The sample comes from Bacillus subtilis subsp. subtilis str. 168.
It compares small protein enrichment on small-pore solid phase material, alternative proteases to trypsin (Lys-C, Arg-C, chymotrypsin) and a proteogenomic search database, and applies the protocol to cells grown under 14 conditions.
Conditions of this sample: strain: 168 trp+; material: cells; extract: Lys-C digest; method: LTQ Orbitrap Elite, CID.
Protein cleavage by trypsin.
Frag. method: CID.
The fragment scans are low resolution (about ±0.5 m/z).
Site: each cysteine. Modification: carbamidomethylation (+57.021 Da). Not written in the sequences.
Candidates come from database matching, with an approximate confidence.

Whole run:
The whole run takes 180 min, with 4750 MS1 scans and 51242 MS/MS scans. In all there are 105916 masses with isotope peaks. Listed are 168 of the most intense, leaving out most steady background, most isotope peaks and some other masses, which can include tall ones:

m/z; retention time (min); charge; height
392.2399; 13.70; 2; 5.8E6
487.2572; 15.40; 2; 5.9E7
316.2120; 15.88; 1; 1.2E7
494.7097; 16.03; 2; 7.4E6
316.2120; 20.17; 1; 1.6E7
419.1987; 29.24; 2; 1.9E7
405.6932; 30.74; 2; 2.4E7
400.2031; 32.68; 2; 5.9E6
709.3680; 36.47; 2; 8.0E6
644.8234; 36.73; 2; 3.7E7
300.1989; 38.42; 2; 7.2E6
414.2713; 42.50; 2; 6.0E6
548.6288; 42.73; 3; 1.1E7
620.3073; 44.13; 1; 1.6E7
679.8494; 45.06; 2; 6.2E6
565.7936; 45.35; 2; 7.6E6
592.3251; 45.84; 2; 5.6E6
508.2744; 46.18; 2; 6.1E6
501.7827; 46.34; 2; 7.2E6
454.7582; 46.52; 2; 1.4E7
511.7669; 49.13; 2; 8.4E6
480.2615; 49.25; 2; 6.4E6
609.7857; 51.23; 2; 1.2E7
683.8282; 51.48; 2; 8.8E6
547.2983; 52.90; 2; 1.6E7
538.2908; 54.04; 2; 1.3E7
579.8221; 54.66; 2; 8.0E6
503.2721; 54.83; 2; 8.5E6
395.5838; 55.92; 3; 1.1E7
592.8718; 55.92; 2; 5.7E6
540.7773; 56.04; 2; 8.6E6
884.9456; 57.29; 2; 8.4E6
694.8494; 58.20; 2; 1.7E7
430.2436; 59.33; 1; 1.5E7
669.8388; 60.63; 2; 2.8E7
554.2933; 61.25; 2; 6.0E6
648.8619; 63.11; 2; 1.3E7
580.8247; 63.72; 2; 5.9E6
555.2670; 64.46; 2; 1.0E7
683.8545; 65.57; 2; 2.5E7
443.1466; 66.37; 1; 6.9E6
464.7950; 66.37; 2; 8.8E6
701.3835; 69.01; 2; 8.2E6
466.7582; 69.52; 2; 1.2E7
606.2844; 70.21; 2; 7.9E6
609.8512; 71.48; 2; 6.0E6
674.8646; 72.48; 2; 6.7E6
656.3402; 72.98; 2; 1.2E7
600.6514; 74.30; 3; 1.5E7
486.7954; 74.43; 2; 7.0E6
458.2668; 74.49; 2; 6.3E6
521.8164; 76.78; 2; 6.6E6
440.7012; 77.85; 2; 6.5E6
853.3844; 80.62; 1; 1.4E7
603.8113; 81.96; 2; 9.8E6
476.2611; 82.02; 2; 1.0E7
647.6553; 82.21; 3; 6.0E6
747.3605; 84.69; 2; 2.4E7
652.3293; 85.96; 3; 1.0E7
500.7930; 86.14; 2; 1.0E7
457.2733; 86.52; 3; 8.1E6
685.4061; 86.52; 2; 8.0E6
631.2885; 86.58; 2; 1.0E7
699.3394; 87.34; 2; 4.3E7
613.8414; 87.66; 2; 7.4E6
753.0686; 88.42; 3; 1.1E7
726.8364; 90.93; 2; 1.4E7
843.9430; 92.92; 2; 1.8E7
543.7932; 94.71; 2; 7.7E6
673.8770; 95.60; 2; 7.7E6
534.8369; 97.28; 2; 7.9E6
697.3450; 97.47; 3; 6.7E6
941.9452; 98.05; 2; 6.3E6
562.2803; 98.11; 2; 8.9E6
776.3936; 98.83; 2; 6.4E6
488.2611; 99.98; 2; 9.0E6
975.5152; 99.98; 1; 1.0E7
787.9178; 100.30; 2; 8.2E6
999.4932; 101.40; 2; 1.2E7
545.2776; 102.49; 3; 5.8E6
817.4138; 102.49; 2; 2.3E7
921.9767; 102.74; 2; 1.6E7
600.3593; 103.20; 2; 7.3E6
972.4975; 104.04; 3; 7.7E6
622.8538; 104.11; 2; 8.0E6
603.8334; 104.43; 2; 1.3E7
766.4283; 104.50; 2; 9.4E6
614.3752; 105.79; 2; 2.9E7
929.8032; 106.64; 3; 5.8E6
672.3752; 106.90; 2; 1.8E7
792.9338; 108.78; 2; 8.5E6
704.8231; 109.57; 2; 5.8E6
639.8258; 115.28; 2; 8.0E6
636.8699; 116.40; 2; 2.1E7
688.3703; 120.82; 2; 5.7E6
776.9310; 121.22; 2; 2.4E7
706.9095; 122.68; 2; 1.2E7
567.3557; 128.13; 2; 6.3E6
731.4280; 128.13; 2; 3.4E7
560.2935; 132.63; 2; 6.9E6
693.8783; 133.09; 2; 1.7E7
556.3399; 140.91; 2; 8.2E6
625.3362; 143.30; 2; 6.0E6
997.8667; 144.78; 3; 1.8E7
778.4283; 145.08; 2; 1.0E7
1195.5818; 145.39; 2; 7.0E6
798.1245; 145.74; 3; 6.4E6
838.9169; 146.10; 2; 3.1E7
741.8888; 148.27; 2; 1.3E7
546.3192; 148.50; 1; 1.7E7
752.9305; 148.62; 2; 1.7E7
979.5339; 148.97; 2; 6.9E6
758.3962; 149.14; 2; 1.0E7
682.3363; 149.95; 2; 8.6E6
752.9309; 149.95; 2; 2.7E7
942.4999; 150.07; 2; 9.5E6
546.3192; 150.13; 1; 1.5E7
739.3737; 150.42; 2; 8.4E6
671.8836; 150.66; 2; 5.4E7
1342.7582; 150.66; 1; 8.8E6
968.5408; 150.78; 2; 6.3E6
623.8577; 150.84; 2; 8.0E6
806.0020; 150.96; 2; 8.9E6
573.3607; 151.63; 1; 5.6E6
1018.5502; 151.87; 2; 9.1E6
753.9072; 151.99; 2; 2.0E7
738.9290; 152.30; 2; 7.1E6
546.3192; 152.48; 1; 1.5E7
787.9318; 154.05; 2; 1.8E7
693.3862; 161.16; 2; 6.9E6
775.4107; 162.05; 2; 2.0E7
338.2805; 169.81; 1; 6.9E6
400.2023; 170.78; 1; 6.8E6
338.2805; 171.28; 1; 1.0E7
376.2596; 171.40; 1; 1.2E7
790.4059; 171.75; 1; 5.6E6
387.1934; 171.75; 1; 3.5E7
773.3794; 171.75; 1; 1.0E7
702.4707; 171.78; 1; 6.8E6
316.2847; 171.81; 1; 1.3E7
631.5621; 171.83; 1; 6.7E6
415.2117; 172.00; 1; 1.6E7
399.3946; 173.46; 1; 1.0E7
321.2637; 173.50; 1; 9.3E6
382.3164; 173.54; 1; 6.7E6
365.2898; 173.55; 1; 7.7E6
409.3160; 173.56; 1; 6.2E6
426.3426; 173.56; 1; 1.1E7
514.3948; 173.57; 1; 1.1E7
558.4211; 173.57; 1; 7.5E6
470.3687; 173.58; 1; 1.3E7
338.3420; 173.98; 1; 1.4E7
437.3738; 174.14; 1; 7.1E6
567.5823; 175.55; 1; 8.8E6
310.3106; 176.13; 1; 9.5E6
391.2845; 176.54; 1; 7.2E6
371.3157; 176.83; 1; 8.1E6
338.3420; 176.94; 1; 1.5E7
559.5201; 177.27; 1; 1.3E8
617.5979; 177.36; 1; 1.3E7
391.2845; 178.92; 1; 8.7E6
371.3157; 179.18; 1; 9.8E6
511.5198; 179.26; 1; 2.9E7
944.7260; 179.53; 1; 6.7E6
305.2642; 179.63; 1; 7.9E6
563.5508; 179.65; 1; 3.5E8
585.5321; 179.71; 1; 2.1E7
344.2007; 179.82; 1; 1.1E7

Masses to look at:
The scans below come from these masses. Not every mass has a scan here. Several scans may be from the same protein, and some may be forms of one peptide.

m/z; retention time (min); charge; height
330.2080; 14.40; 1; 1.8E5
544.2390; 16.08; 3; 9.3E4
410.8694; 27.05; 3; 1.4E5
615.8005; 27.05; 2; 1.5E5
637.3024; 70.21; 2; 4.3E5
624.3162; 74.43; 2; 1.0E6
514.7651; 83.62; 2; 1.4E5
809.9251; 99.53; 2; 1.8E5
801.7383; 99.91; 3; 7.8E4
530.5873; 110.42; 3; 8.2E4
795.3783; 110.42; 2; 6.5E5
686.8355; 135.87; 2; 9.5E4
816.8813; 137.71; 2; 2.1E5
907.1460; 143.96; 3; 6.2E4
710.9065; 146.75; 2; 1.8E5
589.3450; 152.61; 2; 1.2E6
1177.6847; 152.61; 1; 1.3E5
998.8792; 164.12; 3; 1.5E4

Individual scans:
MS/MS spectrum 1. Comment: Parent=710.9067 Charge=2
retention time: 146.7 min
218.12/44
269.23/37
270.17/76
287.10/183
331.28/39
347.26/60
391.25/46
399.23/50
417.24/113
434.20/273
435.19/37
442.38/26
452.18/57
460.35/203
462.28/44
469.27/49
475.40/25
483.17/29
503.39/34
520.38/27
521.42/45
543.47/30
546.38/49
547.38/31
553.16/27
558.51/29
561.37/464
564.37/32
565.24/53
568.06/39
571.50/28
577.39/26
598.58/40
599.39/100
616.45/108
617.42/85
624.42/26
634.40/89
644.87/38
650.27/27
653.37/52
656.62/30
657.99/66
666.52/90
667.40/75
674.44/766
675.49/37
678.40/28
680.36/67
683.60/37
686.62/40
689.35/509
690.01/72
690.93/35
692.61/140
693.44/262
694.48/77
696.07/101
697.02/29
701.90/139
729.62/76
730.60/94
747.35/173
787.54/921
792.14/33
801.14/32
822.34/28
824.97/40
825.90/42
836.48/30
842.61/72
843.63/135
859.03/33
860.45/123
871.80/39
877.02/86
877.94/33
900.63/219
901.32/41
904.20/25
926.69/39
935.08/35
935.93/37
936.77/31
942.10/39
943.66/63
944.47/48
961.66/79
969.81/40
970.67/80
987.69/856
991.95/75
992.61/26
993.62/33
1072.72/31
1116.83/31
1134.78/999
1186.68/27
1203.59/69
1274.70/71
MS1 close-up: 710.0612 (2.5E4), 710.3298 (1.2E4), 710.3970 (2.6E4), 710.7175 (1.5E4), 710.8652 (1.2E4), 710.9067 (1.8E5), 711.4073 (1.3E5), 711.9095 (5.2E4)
Ion assignments:
218.12,y2 +AK
331.28,y3 +I
460.35,y4 +E
561.37,y5 +T
674.44,y6 +L
787.54,y7 +L
900.63,y8 +L
987.69,y9 +S
1134.78,y10 +F
287.10,b2 +DK[Carbamyl]
434.20,b3 +F
521.42,b4 +S
634.40,b5 +L
747.35,b6 +L
860.45,b7 +L
961.66,b8 +T
1274.70,b11 +EIA
970.67,y9-NH3
269.23,b2-H2O
270.17,b2-NH3
417.24,b3-NH3
616.45,b5-H2O
842.61,b7-H2O
943.66,b8-H2O
1186.68,b10-NH3
701.90,precursor-H2O++
435.19,b3 iso1
675.49,y6 iso1
Peptide: DK[Carbamyl]FSLLLTEIAK
Match confidence: high

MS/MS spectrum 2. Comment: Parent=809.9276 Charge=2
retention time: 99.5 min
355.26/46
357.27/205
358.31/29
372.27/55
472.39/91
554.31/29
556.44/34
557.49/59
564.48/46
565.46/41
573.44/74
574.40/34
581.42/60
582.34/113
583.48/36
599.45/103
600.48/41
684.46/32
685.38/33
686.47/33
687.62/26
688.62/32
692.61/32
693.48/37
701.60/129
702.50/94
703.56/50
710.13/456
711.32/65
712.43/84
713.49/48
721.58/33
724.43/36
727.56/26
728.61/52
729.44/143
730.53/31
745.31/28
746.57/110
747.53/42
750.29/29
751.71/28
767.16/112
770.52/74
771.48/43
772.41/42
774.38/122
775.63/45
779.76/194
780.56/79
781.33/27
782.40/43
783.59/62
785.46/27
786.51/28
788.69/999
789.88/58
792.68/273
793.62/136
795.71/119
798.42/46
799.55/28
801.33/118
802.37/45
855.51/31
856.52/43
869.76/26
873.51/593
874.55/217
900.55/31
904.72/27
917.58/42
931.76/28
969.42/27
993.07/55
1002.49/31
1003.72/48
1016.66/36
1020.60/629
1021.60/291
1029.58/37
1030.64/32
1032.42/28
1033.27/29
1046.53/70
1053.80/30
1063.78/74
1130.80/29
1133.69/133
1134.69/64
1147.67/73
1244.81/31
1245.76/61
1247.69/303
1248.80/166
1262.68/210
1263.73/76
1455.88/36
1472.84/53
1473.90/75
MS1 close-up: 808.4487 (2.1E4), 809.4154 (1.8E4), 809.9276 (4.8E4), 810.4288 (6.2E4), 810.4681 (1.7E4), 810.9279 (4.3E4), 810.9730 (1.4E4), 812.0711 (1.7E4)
Ion assignments:
357.27,y3 +PIK
472.39,y4 +D
573.44,y5 +T
702.50,y6 +E
873.51,y8 +GN
1020.60,y9 +F
1133.69,y10 +L
1247.69,y11 +N
710.13,y12++ +K[Carbamyl]
372.27,b3 +SLK[Carbamyl]
599.45,b5 +NL
746.57,b6 +F
917.58,b8 +GN
1046.53,b9 +E
1147.67,b10 +T
1262.68,b11 +D
1472.84,b13 +PI
556.44,y5-NH3
684.46,y6-H2O
798.42,y7-H2O
855.51,y8-H2O
856.52,y8-NH3
1002.49,y9-H2O
355.26,b3-NH3
581.42,b5-H2O
582.34,b5-NH3
729.44,b6-NH3
785.46,b7-H2O
786.51,b7-NH3
900.55,b8-NH3
1029.58,b9-NH3
1245.76,b11-NH3
1455.88,b13-NH3
801.33,precursor-H2O++
358.31,y3 iso1
574.40,y5 iso1
583.48,b5-NH3 iso1
600.48,b5 iso1
703.56,y6 iso1
730.53,b6-NH3 iso1
747.53,b6 iso1
874.55,y8 iso1
1021.60,y9 iso1
1134.69,y10 iso1
1248.80,y11 iso1
1263.73,b11 iso1
Peptide: SLK[Carbamyl]NLFGNETDPIK
Match confidence: high
Alternative assignments: [Carbamyl]-SLKNLFGNETDPIK (very low)
These differ only in where the modification sits.

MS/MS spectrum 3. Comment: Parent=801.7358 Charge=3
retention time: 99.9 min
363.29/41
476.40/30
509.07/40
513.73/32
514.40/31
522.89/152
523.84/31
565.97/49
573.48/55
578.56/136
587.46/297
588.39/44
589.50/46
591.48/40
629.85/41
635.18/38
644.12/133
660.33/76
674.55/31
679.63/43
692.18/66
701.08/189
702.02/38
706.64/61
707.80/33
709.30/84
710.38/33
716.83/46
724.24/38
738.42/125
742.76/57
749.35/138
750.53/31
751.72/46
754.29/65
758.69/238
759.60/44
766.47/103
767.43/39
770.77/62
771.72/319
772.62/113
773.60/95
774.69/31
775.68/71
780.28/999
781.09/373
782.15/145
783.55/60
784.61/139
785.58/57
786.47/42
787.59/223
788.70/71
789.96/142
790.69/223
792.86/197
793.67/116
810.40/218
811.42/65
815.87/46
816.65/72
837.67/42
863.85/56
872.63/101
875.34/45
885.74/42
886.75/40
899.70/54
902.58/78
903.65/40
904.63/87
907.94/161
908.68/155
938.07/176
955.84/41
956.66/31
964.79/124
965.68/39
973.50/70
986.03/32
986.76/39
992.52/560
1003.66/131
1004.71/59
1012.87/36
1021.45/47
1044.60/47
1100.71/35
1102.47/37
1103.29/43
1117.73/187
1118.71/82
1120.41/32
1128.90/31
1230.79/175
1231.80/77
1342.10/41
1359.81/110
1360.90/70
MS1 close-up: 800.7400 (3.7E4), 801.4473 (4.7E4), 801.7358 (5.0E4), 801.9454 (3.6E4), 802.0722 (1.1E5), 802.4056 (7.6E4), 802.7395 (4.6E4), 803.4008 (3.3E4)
Ion assignments:
476.40,y4
589.50,y5 +L
773.60,y7 +IA
902.58,y8 +E
1003.66,y9 +T
1117.73,y10 +N
1230.79,y11 +L
1359.81,y12 +E
749.35,y13++ +H
709.30,b5
810.40,b6 +T
1044.60,b8 +PH
522.89,b8++
587.46,b9++ +E
644.12,b10++ +L
701.08,b11++ +N
872.63,b14++ +TEI
907.94,b15++ +A
964.79,b16++ +L
904.63,y16-H2O++
710.38,b5 iso1
774.69,y7 iso1
811.42,b6 iso1
903.65,y8 iso1
1004.71,y9 iso1
1118.71,y10 iso1
1231.80,y11 iso1
1360.90,y12 iso1
Peptide: [Carbamyl]-RYSQMTPHELNTEIALLSEK
Match confidence: moderate

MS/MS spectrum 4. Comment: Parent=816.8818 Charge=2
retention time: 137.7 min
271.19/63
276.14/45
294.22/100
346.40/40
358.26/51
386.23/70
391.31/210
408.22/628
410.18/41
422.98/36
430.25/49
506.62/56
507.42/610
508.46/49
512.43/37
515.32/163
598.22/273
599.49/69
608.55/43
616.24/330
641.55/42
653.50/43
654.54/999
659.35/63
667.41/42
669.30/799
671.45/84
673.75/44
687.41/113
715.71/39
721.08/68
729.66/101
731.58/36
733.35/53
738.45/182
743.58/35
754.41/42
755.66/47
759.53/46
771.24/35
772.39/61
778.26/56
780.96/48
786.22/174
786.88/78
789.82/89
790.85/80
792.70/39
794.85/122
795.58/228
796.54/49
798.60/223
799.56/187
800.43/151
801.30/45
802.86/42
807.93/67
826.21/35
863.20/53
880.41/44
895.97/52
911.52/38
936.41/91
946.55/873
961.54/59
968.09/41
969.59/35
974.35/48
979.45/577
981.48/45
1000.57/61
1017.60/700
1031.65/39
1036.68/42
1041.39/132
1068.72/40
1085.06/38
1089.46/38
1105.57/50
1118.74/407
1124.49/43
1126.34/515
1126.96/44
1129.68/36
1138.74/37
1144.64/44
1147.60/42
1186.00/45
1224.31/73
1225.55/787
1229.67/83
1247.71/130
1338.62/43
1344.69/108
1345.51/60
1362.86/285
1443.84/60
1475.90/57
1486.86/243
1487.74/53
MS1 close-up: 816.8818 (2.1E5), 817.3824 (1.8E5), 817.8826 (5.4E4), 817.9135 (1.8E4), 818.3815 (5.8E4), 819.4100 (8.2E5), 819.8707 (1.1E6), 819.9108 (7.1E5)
Ion assignments:
294.22,y2 +FK
408.22,y3 +N
507.42,y4 +V
654.54,y5 +F
946.55,y7 +EY
1017.60,y8 +A
1118.74,y9 +T
1247.71,y10 +E
1362.86,y11 +D
1475.90,y12 +I
738.45,y12++
271.19,b2 +[Carbamyl]-NI
386.23,b3 +D
515.32,b4 +E
616.24,b5 +T
687.41,b6 +A
979.45,b8 +EY
1126.34,b9 +F
1225.55,b10 +V
1486.86,b12 +NF
391.31,y3-NH3
1000.57,y8-NH3
1229.67,y10-H2O
1344.69,y11-H2O
729.66,y12-H2O++
598.22,b5-H2O
669.30,b6-H2O
798.60,b7-H2O
961.54,b8-H2O
358.26,a3
508.46,y4 iso1
1345.51,y11-H2O iso1
1487.74,b12 iso1
Peptide: [Carbamyl]-NIDETAEYFVNFK
Match confidence: high

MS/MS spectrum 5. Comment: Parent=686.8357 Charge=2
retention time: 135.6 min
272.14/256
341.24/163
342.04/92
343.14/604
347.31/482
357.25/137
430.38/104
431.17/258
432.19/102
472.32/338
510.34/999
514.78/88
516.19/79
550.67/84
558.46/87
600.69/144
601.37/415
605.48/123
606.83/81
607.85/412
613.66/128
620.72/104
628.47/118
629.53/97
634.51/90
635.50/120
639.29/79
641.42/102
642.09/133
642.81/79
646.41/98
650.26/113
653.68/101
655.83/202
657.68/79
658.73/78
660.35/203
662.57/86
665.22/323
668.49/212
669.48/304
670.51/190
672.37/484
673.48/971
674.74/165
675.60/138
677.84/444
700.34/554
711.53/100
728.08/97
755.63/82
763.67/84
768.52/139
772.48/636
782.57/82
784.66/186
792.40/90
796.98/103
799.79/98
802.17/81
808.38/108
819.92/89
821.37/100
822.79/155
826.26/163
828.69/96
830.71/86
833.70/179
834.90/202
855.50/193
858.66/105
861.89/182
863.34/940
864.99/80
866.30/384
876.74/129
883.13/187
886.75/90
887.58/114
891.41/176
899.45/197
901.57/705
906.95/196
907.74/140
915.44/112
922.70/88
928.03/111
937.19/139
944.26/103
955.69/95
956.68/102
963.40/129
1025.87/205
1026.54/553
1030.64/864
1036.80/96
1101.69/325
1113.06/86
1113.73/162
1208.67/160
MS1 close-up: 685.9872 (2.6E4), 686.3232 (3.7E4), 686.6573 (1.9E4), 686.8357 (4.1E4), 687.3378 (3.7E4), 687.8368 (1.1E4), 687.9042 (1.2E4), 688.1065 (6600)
Ion assignments:
347.31,y3 +SLK
510.34,y4 +Y
673.48,y5 +Y
772.48,y6 +V
901.57,y7 +E
1030.64,y8 +E
516.19,y8++
1101.69,y9 +A
607.85,y10++ +I
272.14,b2 +[Carbamyl]-DI
343.14,b3 +A
472.32,b4 +E
601.37,b5 +E
700.34,b6 +V
863.34,b7 +Y
1026.54,b8 +Y
1208.67,b10-H2O
677.84,precursor-H2O++
Peptide: [Carbamyl]-DIAEEVYYSLK
Match confidence: high

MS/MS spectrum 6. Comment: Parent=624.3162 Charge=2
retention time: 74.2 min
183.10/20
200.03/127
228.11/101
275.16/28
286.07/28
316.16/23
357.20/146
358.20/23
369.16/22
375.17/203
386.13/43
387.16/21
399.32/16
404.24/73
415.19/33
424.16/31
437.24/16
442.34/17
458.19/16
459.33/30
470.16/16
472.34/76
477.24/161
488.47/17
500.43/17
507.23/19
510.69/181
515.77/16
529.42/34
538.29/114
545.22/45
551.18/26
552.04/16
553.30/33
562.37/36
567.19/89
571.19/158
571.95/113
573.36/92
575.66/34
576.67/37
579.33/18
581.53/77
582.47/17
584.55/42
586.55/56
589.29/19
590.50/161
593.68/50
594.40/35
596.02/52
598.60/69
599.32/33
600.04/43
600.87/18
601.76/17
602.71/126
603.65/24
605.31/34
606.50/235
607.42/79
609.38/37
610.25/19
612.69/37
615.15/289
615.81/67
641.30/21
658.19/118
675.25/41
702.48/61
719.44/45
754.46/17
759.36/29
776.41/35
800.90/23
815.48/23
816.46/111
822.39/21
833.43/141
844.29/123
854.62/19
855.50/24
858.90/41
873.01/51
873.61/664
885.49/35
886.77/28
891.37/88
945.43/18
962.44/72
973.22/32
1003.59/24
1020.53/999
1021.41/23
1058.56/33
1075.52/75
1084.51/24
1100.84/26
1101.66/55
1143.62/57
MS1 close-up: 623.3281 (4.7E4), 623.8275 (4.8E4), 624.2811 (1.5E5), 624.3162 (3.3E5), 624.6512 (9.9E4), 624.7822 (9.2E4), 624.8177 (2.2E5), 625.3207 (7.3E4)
Compared with scan 2, the neutral mass is about 371.22 Da lighter. Shared peaks include scan 2's y4, y5, y6, y8 and y9. Moved by the same mass: scan 2's b5 to 228.11 (b2 here), b6 to 375.17 (b3 here), b9 to 675.25 (b6 here), b10 to 776.41 (b7 here), b11 to 891.37 (b8 here).
Ion assignments:
472.34,y4
573.36,y5 +T
702.48,y6 +E
816.46,y7 +N
873.61,y8 +G
1020.53,y9 +F
510.69,y9++
567.19,y10++ +L
228.11,b2 +NL
375.17,b3 +F
675.25,b6 +GNE
776.41,b7 +T
891.37,b8 +D
1101.66,b10 +PI
855.50,y8-H2O
1003.59,y9-NH3
415.19,b4-NH3
759.36,b7-NH3
1084.51,b10-NH3
200.03,a2
404.24,a4
357.20,b3-H2O or y3
615.15,precursor-H2O++
1021.41,y9 iso1
Peptide: NLFGNETDPIK
Match confidence: very high

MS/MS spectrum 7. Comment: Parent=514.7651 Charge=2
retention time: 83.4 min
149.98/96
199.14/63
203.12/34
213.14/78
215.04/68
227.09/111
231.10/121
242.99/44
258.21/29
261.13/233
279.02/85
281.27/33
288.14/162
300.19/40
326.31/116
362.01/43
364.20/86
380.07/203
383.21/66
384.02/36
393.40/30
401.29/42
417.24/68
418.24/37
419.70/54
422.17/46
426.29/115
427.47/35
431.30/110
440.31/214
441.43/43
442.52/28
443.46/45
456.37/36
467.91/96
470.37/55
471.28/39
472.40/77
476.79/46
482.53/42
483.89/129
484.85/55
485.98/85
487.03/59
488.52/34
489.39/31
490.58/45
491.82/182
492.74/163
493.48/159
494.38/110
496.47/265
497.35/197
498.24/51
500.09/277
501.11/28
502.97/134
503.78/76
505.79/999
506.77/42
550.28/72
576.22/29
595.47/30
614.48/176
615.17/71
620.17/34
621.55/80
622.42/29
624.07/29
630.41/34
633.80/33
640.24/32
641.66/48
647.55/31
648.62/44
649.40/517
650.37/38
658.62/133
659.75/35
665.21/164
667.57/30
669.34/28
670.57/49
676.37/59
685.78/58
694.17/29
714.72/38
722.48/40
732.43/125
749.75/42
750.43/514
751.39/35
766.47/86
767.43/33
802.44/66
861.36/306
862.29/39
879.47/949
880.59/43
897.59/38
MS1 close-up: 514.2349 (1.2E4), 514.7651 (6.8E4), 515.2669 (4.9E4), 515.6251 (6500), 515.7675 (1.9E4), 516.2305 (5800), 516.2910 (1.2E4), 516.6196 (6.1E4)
Ion assignments:
149.98,y1 +M
279.02,y2 +E
380.07,y3 +T
665.21,y5 +WV
227.09,b2 +II
364.20,b3 +H
550.28,b4 +W
649.40,b5 +V
750.43,b6 +T
879.47,b7 +E
440.31,b7++
261.13,y2-H2O
732.43,b6-H2O
861.36,b7-H2O
199.14,a2
505.79,precursor-H2O++
650.37,b5 iso1
751.39,b6 iso1
862.29,b7-H2O iso1
880.59,b7 iso1
Peptide: IIHWVTEM
Match confidence: very high

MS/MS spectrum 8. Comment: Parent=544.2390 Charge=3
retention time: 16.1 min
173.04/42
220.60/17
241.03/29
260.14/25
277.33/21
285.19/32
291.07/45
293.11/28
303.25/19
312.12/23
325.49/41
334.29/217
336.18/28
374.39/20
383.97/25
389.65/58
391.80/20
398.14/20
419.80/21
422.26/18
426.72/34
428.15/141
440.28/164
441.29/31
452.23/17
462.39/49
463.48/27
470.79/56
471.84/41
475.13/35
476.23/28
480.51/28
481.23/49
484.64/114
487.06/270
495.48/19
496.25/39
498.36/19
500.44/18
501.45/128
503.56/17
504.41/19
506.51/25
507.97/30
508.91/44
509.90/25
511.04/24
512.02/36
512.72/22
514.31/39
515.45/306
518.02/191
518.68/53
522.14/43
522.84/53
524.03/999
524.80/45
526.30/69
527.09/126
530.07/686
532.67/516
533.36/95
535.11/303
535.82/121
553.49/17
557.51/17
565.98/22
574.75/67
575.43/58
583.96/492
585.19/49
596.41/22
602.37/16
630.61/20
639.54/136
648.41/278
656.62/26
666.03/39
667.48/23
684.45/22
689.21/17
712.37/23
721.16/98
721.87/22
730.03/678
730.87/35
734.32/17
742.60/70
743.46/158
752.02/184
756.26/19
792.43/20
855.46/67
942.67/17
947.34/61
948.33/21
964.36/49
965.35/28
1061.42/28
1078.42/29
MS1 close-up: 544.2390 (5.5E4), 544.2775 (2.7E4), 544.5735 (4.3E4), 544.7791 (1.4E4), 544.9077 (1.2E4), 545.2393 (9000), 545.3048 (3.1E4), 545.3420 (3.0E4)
Ion assignments:
440.28,y3 +HRK
667.48,y5 +NL
334.29,y5++
515.45,y8++ +SCD
583.96,y9++ +H
648.41,y10++ +E
730.03,y11++ +Y
487.06,y11+++
173.04,b1 +[Carbamyl]-E
336.18,b2 +Y
964.36,b7
1078.42,b8 +N
596.41,b9++ +L
639.54,y10-H2O++
721.16,y11-H2O++ or y11-NH3++
441.29,y3 iso1
965.35,b7 iso1
Peptide: [Carbamyl]-EYEHSCDNLHRK
Match confidence: high

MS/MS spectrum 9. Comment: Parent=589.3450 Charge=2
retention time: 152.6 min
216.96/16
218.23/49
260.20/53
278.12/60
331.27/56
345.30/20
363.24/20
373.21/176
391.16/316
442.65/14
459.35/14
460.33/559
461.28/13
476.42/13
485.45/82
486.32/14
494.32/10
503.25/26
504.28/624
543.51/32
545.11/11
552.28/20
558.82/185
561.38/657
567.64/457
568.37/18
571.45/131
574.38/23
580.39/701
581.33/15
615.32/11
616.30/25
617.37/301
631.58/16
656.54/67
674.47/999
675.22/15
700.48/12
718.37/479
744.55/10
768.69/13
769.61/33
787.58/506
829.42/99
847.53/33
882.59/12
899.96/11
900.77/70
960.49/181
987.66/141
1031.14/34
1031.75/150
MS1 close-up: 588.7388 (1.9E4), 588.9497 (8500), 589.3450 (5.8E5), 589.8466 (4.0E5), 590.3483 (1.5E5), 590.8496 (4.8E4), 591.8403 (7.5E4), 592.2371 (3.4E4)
Compared with scan 1, the neutral mass is about 243.12 Da lighter. Shared peaks include that scan's y2, y3, y4, y5, y6, y7 and y9. Shifted by that mass: scan 1's b4 to 278.12 (b2 here), b5 to 391.16 (b3 here), b6 to 504.28 (b4 here), b7 to 617.37 (b5 here), b8 to 718.37 (b6 here).
Ion assignments:
218.23,y2 +AK
331.27,y3 +I
460.33,y4 +E
561.38,y5 +T
674.47,y6 +L
787.58,y7 +L
987.66,y9 +SL
278.12,b2 +[Carbamyl]-FS
391.16,b3 +L
504.28,b4 +L
617.37,b5 +L
718.37,b6 +T
847.53,b7 +E
960.49,b8 +I
1031.75,b9 +A
656.54,y6-H2O
769.61,y7-H2O
485.45,y9-H2O++
260.20,b2-H2O
373.21,b3-H2O
700.48,b6-H2O
829.42,b7-H2O
363.24,a3
580.39,precursor-H2O++
461.28,y4 iso1
Peptide: [Carbamyl]-FSLLLTEIAK
Match confidence: high

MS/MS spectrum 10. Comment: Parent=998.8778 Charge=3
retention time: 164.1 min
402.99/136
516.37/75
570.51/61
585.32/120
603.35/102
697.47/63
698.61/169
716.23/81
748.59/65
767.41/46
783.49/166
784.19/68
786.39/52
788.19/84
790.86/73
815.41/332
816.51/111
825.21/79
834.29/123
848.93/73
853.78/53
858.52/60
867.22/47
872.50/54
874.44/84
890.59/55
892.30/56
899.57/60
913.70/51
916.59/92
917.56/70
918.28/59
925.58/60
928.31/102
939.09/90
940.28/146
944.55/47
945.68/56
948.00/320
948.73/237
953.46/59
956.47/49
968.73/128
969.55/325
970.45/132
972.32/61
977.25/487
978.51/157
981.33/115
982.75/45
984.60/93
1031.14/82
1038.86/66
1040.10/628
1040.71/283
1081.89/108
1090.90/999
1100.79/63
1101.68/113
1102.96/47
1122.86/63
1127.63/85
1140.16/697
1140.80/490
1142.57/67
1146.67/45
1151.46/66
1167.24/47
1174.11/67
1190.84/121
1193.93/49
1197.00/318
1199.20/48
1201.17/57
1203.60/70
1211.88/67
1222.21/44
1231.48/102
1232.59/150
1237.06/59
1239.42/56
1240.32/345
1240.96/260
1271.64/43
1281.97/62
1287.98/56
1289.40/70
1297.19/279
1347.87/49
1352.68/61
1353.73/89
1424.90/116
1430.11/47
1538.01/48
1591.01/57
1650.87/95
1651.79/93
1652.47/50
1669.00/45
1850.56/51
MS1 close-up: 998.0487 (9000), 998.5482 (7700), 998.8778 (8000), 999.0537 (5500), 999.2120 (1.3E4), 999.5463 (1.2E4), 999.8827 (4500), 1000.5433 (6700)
Ion assignments:
783.49,y14++
834.29,y15++ +T
890.59,y16++ +L
948.00,y17++ +D
1040.10,y19++ +AL
1090.90,y20++ +T
1140.16,y21++ +V
1197.00,y22++ +L
1240.32,y23++ +S
1297.19,y24++ +L
1353.73,y25++ +L
402.99,b3 +[Carbamyl]-DML
516.37,b4 +L
603.35,b5 +S
716.23,b6 +L
815.41,b7 +V
916.59,b8 +T
1100.79,b10 +AL
1232.59,b22++
1289.40,b23++ +L
1424.90,b26++ +SLA
939.09,y17-H2O++
1031.14,y19-H2O++
1231.48,y23-H2O++
585.32,b5-H2O
969.55,b9-H2O
928.31,b17-H2O++
816.51,b7 iso1
970.45,b9-H2O iso1
Peptide: [Carbamyl]-DMLLSLVTALDLTNTLDHVQNILSLAK
Match confidence: high

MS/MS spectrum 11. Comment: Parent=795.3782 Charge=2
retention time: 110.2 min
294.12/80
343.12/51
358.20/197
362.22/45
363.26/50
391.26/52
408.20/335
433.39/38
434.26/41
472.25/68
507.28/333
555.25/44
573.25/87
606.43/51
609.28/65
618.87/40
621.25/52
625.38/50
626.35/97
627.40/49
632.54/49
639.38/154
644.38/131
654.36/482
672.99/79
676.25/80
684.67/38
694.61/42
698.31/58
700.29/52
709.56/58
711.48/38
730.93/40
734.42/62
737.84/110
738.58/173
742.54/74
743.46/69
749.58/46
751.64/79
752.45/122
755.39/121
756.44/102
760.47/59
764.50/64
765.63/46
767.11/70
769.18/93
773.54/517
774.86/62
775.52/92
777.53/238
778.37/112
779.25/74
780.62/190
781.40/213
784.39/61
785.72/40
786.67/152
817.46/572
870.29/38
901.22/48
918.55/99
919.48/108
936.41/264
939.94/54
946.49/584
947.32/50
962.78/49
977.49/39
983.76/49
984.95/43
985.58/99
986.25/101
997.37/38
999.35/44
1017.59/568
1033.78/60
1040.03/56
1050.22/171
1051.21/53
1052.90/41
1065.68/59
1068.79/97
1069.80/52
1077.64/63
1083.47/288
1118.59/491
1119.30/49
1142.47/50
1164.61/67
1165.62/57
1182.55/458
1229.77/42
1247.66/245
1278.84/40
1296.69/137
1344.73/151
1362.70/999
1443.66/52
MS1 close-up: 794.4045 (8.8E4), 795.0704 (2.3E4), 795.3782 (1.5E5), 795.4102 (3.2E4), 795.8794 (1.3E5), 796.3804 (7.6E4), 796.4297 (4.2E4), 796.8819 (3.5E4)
Against scan 4, the neutral mass is about 43.01 Da lighter. The peaks in common include scan 4's y4, y5, y7, y8, y9, y10, y11 and y12++. Shifted by that mass: scan 4's b3 to 343.12, b4 to 472.25, b5 to 573.25, b6 to 644.38, b8 to 936.41.
Ion assignments:
294.12,y2 +FK
408.20,y3 +N
507.28,y4 +V
654.36,y5 +F
817.46,y6 +Y
946.49,y7 +E
1017.59,y8 +A
1118.59,y9 +T
1247.66,y10 +E
1362.70,y11 +D
738.58,y12++ +I
343.12,b3 +NID
472.25,b4 +E
573.25,b5 +T
644.38,b6 +A
773.54,b7 +E
936.41,b8 +Y
1083.47,b9 +F
1182.55,b10 +V
1296.69,b11 +N
1443.66,b12 +F
391.26,y3-NH3
1344.73,y11-H2O
555.25,b5-H2O
626.35,b6-H2O
755.39,b7-H2O
919.48,b8-NH3
1164.61,b10-H2O
786.67,precursor-H2O++
947.32,y7 iso1
Peptide: NIDETAEYFVNFK
Match confidence: very high

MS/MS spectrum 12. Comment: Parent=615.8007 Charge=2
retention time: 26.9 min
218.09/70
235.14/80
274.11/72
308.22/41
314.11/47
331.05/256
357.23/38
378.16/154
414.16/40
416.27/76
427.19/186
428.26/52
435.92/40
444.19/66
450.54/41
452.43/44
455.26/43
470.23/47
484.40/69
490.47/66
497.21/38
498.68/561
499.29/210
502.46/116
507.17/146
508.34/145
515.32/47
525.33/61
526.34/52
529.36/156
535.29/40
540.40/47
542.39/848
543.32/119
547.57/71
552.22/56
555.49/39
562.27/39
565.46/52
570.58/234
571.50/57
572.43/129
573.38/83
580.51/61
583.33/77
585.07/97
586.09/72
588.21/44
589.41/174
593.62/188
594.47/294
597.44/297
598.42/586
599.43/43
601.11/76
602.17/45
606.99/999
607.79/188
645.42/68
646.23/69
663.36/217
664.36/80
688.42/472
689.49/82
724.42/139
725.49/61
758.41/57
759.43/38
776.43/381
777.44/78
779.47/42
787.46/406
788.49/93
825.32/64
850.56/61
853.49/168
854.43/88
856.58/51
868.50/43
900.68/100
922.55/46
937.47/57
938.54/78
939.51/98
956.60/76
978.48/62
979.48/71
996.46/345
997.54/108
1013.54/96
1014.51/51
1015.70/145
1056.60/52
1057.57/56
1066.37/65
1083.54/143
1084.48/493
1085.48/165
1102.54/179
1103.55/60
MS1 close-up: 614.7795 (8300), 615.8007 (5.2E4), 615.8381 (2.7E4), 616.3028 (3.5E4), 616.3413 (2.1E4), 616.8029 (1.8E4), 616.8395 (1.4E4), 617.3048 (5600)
Ion assignments:
378.16,y3 +CAK
507.17,y4 +E
663.36,y5 +R
776.43,y6 +I
939.51,y7 +Y
996.46,y8 +G
498.68,y8++
1083.54,y9 +S
542.39,y9++
235.14,b2 +FS
455.26,b4 +GY
724.42,b6 +IR
853.49,b7 +E
1013.54,b8 +C
1084.48,b9 +A
758.41,y6-H2O
978.48,y8-H2O
979.48,y8-NH3
274.11,b3-H2O
427.19,a4
606.99,precursor-H2O++
664.36,y5 iso1
725.49,b6 iso1
777.44,y6 iso1
854.43,b7 iso1
997.54,y8 iso1
1014.51,b8 iso1
1085.48,b9 iso1
Peptide: FSGYIRECAK
Match confidence: very high

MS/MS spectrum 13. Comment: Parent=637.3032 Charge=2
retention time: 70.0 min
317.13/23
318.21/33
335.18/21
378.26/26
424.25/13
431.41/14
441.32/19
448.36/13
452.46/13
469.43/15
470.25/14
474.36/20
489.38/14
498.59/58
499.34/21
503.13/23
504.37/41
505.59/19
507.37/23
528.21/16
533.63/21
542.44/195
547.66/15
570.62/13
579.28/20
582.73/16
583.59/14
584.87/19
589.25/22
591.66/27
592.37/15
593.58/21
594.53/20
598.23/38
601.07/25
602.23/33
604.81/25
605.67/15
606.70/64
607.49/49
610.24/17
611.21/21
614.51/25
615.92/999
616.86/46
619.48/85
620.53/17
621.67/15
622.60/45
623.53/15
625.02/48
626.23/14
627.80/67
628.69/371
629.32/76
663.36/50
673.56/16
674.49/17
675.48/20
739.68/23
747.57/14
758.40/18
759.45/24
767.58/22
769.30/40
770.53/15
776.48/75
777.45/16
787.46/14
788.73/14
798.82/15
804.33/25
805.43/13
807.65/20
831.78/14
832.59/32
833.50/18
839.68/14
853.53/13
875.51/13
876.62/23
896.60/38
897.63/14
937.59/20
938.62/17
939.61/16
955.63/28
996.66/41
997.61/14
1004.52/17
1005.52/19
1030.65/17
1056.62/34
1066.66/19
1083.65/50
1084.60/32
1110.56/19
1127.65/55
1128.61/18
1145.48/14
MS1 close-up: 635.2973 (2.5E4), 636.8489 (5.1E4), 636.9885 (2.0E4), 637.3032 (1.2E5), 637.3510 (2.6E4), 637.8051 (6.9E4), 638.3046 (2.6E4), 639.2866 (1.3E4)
Compared with scan 12, the neutral mass is about 43.00 Da heavier. Shared peaks include that scan's y3, y4, y6, y8, y9 and y9++. Shifted by that mass: scan 12's b6 to 767.58, b7 to 896.60, b8 to 1056.62, b9 to 1127.65.
Ion assignments:
378.26,y3 +CAK
507.37,y4 +E
776.48,y6 +IR
996.66,y8 +GY
1083.65,y9 +S
542.44,y9++
335.18,b3 +[Carbamyl]-FSG
767.58,b6 +YIR
896.60,b7 +E
1056.62,b8 +C
1127.65,b9 +A
628.69,precursor-H2O++
777.45,y6 iso1
897.63,b7 iso1
997.61,y8 iso1
1084.60,y9 iso1
1128.61,b9 iso1
Peptide: [Carbamyl]-FSGYIRECAK
Match confidence: high

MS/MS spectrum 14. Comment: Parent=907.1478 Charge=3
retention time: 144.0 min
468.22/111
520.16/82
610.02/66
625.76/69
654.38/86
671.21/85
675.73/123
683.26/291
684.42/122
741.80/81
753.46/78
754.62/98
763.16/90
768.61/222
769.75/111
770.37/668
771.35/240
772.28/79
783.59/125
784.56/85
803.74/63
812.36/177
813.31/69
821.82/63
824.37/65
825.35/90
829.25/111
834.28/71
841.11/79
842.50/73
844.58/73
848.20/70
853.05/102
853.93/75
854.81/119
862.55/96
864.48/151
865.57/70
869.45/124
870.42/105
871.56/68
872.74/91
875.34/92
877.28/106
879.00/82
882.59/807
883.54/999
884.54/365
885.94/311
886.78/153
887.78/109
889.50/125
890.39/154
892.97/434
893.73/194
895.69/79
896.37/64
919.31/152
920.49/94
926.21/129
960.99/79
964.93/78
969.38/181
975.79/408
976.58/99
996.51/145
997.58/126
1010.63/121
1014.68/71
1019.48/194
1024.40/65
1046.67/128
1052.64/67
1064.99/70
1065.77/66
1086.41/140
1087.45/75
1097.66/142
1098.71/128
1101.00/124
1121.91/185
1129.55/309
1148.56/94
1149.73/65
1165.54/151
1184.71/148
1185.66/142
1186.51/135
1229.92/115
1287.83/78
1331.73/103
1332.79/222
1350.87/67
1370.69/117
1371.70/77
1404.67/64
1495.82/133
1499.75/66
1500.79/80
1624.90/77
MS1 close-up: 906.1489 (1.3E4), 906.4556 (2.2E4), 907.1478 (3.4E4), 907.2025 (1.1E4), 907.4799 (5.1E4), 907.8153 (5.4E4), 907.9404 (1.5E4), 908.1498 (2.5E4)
Ion assignments:
520.16,y4
683.26,y5 +Y
770.37,y6 +S
883.54,y7 +I
996.51,y8 +I
1097.66,y9 +T
1184.71,y10 +S
1370.69,y11 +W
1499.75,y12 +E
969.38,y16++
783.59,b7
882.59,b8 +V
675.73,b12++
768.61,b13++ +W
812.36,b14++ +S
975.79,b17++ +TII
1019.48,b18++ +S
1101.00,b19++ +Y
1165.54,b20++ +E
1229.92,b21++ +E
864.48,b8-H2O or y22+++
919.31,b16++ or y15++
684.42,y5 iso1
771.35,y6 iso1
884.54,y7 iso1
1371.70,y11 iso1
Peptide: ELRTLVAVPQLEWSTIISYEEDK
Match confidence: very high

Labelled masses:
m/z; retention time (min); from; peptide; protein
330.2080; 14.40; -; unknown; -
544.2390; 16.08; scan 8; [Carbamyl]-EYEHSCDNLHRK; ykaA
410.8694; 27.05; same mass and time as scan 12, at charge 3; FSGYIRECAK; ykaA
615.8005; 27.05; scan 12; FSGYIRECAK; ykaA
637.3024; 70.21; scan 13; [Carbamyl]-FSGYIRECAK; ykaA
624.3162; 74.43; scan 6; NLFGNETDPIK; ykaA
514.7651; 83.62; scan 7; IIHWVTEM; yueH
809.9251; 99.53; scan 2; SLK[Carbamyl]NLFGNETDPIK (site uncertain); ykaA
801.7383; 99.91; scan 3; [Carbamyl]-RYSQMTPHELNTEIALLSEK (uncertain); yfhH, if the peptide is right
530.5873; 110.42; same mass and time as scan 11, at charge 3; NIDETAEYFVNFK; ykaA
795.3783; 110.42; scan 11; NIDETAEYFVNFK; ykaA
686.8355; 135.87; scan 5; [Carbamyl]-DIAEEVYYSLK; yopJ
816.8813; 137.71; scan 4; [Carbamyl]-NIDETAEYFVNFK; ykaA
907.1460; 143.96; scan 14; ELRTLVAVPQLEWSTIISYEEDK; yueH
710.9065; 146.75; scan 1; DK[Carbamyl]FSLLLTEIAK; ykaA
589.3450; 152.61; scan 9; [Carbamyl]-FSLLLTEIAK; ykaA
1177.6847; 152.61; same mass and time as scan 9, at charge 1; [Carbamyl]-FSLLLTEIAK; ykaA
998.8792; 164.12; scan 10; [Carbamyl]-DMLLSLVTALDLTNTLDHVQNILSLAK; yopJ

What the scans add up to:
- Scans 1, 2, 4, 6, 8, 9, 11, 12 and 13: 7 peptides of UPF0111 protein YkaA (ykaA, O34454). These scans cover residues 7-31, 112-121 and 147-172 of its 205 residues.
- Scans 5 and 10: 2 peptides of SPbeta prophage-derived uncharacterized protein YopJ (yopJ, O31928). These scans cover residues 86-112 and 128-138 of its 138 residues.
- Scans 7 and 14: 2 peptides of Uncharacterized protein YueH (yueH, O32093). These scans cover residues 26-48 and 75-82 of its 82 residues.